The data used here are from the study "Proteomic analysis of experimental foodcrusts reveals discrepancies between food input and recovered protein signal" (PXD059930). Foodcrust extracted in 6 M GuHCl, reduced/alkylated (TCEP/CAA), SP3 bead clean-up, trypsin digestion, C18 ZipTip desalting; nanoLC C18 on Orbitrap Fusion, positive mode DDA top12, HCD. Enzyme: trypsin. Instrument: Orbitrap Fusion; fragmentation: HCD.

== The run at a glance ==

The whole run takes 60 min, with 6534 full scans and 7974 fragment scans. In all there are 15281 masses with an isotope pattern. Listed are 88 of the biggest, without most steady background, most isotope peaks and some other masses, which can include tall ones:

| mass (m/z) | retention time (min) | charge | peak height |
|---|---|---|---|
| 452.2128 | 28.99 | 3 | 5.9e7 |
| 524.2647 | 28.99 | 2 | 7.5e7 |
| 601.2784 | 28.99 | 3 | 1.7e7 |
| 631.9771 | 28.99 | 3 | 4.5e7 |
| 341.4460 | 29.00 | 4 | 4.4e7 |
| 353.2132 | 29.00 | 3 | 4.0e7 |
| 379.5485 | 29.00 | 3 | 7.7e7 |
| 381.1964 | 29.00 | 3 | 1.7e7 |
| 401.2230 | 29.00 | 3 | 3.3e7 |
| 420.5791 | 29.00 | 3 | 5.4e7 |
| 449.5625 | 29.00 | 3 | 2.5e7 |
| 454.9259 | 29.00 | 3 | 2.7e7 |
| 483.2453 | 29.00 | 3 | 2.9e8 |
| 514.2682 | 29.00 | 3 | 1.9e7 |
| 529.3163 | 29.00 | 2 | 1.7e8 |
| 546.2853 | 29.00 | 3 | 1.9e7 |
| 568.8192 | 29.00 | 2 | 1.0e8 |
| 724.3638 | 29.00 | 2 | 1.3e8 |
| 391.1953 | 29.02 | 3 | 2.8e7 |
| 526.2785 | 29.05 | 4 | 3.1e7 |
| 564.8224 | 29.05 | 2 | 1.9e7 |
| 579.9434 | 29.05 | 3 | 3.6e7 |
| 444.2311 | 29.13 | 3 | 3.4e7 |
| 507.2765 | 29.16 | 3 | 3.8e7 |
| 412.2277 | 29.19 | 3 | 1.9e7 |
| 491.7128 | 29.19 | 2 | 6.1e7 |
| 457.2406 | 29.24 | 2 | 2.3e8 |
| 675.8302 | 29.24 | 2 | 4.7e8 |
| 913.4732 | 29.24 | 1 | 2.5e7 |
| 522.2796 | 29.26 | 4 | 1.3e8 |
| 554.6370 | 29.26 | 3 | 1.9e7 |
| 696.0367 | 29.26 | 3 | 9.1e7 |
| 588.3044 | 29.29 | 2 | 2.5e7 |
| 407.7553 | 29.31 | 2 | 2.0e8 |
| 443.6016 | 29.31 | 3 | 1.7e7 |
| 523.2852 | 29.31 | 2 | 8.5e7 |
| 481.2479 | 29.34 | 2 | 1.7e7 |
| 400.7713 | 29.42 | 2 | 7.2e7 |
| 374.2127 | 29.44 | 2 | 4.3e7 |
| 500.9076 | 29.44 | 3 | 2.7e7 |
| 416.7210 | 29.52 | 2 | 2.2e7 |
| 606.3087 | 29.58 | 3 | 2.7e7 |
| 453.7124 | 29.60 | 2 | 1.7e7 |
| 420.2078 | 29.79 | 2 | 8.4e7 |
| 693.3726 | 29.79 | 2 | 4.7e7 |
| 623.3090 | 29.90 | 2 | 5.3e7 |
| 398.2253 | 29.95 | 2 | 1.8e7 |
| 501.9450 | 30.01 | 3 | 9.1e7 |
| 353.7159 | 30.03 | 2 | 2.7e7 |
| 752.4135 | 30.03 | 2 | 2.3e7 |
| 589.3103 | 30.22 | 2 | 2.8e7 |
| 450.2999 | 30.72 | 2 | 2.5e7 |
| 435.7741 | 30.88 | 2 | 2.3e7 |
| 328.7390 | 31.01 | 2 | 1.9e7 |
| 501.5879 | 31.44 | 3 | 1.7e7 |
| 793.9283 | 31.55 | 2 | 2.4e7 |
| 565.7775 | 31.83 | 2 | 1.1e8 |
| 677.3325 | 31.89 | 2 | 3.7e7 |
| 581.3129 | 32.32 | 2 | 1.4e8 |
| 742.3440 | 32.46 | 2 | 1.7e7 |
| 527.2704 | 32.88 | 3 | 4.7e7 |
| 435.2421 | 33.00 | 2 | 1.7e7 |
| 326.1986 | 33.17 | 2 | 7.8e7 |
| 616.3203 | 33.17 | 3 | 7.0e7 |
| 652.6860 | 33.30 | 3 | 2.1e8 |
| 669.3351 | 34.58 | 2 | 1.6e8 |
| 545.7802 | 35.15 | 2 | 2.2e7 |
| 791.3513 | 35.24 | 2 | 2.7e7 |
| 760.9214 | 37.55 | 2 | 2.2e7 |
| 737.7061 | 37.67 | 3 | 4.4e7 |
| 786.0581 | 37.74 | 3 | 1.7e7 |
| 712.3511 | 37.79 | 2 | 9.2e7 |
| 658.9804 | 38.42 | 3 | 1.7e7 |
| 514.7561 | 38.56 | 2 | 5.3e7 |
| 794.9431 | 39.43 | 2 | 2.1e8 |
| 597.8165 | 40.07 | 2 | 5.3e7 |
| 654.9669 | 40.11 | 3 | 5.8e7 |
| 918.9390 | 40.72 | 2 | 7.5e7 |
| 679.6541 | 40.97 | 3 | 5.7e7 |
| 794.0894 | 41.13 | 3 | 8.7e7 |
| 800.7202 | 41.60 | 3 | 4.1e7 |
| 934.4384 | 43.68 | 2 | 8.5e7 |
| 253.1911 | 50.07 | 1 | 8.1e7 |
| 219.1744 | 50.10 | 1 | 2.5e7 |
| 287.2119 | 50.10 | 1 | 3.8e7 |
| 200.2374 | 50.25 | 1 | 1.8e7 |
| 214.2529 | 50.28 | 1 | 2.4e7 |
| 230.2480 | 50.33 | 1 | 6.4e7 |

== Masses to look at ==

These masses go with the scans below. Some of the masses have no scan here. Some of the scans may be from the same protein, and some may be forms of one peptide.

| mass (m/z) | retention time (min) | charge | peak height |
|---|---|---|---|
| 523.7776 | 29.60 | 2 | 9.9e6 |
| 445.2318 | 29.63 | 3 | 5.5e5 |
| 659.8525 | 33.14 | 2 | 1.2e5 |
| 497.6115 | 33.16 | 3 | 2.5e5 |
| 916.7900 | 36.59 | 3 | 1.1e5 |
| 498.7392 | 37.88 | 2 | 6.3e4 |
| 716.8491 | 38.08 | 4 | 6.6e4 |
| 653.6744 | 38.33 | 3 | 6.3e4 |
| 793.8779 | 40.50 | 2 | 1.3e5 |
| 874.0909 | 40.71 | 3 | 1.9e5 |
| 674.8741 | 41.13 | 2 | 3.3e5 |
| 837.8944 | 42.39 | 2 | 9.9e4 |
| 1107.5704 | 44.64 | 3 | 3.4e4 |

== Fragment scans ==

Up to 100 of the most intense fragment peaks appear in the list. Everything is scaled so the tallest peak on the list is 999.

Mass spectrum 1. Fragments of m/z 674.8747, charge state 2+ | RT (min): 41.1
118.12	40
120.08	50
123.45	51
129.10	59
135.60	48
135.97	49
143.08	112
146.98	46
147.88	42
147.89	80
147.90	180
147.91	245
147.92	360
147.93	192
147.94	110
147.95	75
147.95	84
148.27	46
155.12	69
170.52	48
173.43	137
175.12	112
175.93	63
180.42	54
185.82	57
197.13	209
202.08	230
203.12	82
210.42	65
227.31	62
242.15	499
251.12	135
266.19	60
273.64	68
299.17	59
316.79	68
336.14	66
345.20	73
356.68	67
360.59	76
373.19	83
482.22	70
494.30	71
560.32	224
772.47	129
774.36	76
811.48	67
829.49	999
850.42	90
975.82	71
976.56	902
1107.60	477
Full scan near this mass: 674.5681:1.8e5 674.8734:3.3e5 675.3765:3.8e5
Likeliest peptide: AAVMFGVINTVAR
Reliability: 99%
What each peak is: imm F at 120.08; b2 at 143.08; y1 at 175.12; b3 at 242.15; int. MFG at 336.14; a4 at 345.20; b4 at 373.19; y5 at 560.32; y7 at 772.47; y8-H2O at 811.48; y8 at 829.49; y9 at 976.56; y10 at 1107.60

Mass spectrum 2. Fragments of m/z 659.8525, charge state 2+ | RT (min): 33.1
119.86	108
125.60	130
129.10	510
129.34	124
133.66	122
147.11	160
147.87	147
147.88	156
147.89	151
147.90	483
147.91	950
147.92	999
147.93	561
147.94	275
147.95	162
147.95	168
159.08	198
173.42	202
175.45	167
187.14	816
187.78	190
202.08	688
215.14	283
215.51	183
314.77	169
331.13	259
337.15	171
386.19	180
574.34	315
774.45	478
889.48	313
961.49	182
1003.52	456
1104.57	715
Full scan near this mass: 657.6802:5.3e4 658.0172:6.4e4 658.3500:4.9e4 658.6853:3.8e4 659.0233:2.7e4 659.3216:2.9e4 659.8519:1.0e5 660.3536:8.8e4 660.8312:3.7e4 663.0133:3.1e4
Likeliest peptide: TLTNDISSLQAR
Reliability: 90%
What each peak is: a2 at 187.14; b2 at 215.14; int. TND at 331.13; y5 at 574.34; y7 at 774.45; y8 at 889.48; y9 at 1003.52; y10 at 1104.57

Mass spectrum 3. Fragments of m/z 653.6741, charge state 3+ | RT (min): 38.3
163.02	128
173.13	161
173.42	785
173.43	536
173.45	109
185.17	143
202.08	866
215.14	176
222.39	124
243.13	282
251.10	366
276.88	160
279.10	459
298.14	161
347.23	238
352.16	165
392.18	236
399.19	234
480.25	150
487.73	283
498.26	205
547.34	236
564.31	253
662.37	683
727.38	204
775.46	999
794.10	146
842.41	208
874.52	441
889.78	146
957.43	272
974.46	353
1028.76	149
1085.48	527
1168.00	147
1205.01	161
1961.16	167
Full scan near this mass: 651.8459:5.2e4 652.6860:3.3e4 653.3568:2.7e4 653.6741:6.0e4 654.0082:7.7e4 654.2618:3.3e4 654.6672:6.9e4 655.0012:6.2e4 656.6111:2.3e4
Likeliest peptide: LVDHVYDDQVIDSLTVK
Reliability: 99%
What each peak is: a2 at 185.17; y3 at 347.23; int. VDH at 352.16; y5 at 547.34; b5 at 564.31; y6 at 662.37; b6 at 727.38; y7 at 775.46; b7 at 842.41; y8 at 874.52; b8 at 957.43; b9 at 1085.48

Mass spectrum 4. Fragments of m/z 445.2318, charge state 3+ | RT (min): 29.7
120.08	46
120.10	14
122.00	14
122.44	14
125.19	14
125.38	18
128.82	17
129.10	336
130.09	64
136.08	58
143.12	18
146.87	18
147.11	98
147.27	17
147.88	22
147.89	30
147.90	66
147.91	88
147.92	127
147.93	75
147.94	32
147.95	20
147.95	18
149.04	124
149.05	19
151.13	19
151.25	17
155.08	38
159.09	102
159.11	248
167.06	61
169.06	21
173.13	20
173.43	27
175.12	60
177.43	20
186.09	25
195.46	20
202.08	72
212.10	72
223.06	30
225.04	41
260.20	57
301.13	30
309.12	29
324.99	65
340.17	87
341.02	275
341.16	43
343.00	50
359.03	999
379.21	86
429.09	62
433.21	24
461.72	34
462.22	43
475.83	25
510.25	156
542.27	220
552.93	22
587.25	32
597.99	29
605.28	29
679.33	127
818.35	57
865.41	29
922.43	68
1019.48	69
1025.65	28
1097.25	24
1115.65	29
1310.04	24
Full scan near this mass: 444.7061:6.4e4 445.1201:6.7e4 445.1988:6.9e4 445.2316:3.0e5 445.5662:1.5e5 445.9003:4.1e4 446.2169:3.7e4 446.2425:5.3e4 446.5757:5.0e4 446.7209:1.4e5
Likeliest peptide: SVKPGWHYFGR
Reliability: 99%
What each peak is: imm F at 120.08; imm Y at 136.08; imm W at 159.09; a2 at 159.11; y1 at 175.12; y5 2+ at 340.17; int. PGW at 341.16; y3 at 379.21; y6 2+ at 433.21; y7 2+ at 461.72; y8 2+ at 510.25; y4 at 542.27; y5 at 679.33; y6 at 865.41; y7 at 922.43; y8 at 1019.48

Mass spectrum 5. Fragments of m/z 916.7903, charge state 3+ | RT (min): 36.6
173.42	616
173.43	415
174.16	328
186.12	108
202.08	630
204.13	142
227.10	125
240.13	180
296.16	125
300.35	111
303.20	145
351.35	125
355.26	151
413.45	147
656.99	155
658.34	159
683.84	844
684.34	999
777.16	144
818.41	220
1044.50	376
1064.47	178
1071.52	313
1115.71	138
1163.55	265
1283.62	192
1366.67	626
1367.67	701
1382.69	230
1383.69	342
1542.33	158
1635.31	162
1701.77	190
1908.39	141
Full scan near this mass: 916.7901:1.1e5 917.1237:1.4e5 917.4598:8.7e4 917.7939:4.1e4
Likeliest peptide: KQAFLDDPEPAAVPPTPQGMPEEVGK
Reliability: 90%
What each peak is: y2-H2O at 186.12; y2 at 204.13; b2-NH3 at 240.13; int. PPT at 296.16; y3 at 303.20; y6 at 658.34; y13 2+ at 683.84; y13 2+ M+1 at 684.34; b7 at 818.41; b9 at 1044.50; y10 at 1071.52; b12 at 1283.62; y13 at 1366.67; y13 M+1 at 1367.67; b13 at 1382.69; b13 M+1 at 1383.69

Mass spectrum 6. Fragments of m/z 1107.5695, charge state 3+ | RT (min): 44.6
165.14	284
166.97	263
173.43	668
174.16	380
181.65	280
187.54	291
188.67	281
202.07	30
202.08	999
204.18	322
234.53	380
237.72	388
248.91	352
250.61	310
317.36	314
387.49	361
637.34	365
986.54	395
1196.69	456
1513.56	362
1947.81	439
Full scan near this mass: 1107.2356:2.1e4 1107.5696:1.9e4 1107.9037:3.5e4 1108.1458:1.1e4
Likeliest peptide: unassigned

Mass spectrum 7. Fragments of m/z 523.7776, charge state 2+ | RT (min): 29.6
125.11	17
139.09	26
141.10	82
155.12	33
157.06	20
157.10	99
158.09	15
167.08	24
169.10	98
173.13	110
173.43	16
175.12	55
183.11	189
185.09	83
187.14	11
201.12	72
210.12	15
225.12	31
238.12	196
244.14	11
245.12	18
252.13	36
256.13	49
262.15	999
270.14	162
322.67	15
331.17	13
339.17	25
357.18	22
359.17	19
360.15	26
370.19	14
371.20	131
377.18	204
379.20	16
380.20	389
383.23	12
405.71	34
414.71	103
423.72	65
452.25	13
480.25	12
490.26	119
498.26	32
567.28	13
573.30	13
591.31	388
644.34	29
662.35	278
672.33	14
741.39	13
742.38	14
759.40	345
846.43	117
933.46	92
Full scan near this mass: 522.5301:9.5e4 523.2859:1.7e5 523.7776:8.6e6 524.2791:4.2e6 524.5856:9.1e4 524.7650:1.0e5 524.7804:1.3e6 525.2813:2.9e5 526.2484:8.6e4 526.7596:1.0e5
Likeliest peptide: QELVDSLSR
Reliability: 40%
Close rivals: LSLEQDVSR [5%]
The evidence is split between these peptides.
What each peak is for the first candidate: y1-NH3 at 158.09; y1 at 175.12; y2-H2O at 244.14; y2-NH3 at 245.12; y2 at 262.15; b3 at 371.20; b4-H2O at 452.25; b5-H2O at 567.28; b6 at 672.33

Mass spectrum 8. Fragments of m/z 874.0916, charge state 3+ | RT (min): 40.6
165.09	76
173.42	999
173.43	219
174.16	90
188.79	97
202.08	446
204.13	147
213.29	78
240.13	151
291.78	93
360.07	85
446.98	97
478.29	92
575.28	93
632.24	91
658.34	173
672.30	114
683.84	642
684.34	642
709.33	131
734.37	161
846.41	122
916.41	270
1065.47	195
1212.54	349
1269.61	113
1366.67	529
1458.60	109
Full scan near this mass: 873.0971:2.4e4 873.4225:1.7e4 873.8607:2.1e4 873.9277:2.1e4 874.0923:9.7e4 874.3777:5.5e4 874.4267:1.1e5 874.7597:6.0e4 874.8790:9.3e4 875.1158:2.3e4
Relative to scan 5, the neutral mass is about 128.10 Da lighter. Shared peaks include scan 5's y2, y6, y13 and y13 2+. Moved by the same mass: that scan's b9 to 916.41 (b8 here).
Likeliest peptide: QAFLDDPEPAAVPPTPQGMPEEVGK
Reliability: 90%
What each peak is: y2 at 204.13; int. PAA at 240.13; b5 at 575.28; y6 at 658.34; b6-H2O at 672.30; y13 2+ at 683.84; y13 2+ M+1 at 684.34; y8 at 846.41; b8 at 916.41; y12 at 1269.61; y13 at 1366.67
Likely also present: AAFDMFDTDGGGDISTK/2 at m/z 874.38, with y8 at 734.37; y11 at 1065.47; y12 at 1212.54; y14 at 1458.60

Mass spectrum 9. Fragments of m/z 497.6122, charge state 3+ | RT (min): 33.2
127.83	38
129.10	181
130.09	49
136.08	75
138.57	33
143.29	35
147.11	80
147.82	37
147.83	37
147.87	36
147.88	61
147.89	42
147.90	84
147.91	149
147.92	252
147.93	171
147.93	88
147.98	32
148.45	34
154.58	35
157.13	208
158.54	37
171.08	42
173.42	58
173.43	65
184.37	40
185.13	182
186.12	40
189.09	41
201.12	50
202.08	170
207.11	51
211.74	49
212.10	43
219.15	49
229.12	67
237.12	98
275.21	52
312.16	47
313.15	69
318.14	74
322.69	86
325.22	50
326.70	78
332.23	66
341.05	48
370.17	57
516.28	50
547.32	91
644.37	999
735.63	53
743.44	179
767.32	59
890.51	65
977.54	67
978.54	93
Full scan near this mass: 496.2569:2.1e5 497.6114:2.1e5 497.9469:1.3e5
Likeliest peptide: LALDTSFVPNTGKK
Reliability: 99%
What each peak is: y1-H2O at 129.10; y1-NH3 at 130.09; y1 at 147.11; a2 at 157.13; int. TS-H2O at 171.08; b2 at 185.13; int. GK at 186.12; int. TS at 189.09; int. LD-CO at 201.12; int. PN at 212.10; int. LD at 229.12; y2 at 275.21; int. PNT at 313.15; y6 2+ at 322.69; y3 at 332.23; int. PNTG at 370.17; y5 at 547.32; y6 at 644.37; y7 at 743.44; y8 at 890.51; y9 at 977.54

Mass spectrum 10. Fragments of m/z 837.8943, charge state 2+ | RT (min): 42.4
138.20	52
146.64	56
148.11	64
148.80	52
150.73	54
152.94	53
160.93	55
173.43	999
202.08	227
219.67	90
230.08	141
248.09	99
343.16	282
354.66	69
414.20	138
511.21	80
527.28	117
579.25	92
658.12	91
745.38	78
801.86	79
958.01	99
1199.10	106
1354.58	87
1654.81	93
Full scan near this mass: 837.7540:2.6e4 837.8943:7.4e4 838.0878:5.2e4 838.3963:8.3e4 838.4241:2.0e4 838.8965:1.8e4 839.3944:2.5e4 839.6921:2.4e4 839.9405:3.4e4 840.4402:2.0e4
Likeliest peptide: unassigned

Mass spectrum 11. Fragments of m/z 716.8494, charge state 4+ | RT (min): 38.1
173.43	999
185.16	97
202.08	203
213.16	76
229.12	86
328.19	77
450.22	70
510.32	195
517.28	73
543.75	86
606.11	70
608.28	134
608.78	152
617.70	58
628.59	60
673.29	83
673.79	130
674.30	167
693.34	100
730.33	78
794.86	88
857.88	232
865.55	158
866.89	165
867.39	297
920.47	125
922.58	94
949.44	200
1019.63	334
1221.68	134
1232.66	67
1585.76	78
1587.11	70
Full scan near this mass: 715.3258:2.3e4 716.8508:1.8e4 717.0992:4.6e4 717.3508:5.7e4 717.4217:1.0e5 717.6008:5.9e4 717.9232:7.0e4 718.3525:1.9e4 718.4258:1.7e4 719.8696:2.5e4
Likeliest peptide: TREGNDLYHEMIESGVINLKDDTSK
Reliability: 99%
What each peak is: y4 at 450.22; y9 2+ at 517.28; b9 2+ at 543.75; b10 2+ at 608.28; b10 2+ M+1 at 608.78; b6 at 673.29; b11 2+ at 673.79; b11 2+ M+1 at 674.30; y6 at 693.34; b12 2+ at 730.33; b13 2+ at 794.86; b15-H2O 2+ at 857.88; b15 2+ at 866.89; b15 2+ M+1 at 867.39; y8 at 920.47; b8 at 949.44

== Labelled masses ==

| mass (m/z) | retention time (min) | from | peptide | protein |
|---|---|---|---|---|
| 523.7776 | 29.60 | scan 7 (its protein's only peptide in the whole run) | QELVDSLSR (only a guess) | shroom2a, if the peptide is right (rests on one peptide) |
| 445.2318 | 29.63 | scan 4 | SVKPGWHYFGR | HHATL |
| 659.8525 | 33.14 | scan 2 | TLTNDISSLQAR | Dolichyl-diphosphooligosaccharide--protein glycosyltransferase subunit 1 (A0A1S3P3A3) |
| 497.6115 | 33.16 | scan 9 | LALDTSFVPNTGKK | Non-selective voltage-gated ion channel VDAC3 (A0A1S3PF95) |
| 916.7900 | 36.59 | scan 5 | KQAFLDDPEPAAVPPTPQGMPEEVGK | HHATL |
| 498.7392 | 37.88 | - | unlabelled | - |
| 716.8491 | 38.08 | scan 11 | TREGNDLYHEMIESGVINLKDDTSK | ATP synthase subunit beta (A0A1S3MVJ3) |
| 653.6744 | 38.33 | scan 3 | LVDHVYDDQVIDSLTVK | Dolichyl-diphosphooligosaccharide--protein glycosyltransferase subunit 1 (A0A1S3P3A3) |
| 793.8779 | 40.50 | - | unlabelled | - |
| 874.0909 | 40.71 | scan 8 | QAFLDDPEPAAVPPTPQGMPEEVGK | HHATL |
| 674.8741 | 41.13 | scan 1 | AAVMFGVINTVAR | HHATL |
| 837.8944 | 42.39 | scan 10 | unlabelled | - |
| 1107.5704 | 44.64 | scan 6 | unlabelled | - |

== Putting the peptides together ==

- Scans 1, 4, 5 and 8: 4 peptides of Protein-cysteine N-palmitoyltransferase HHAT-like protein (HHATL, C0HBD0, Salmo salar). These scans cover residues 46-56, 312-324 and 498-523 of its 527 residues.
- Scans 2 and 3: 2 peptides of Dolichyl-diphosphooligosaccharide--protein glycosyltransferase subunit 1 (LOC106582927, A0A1S3P3A3, Salmo salar). These scans cover residues 350-366 and 520-531 of its 602 residues.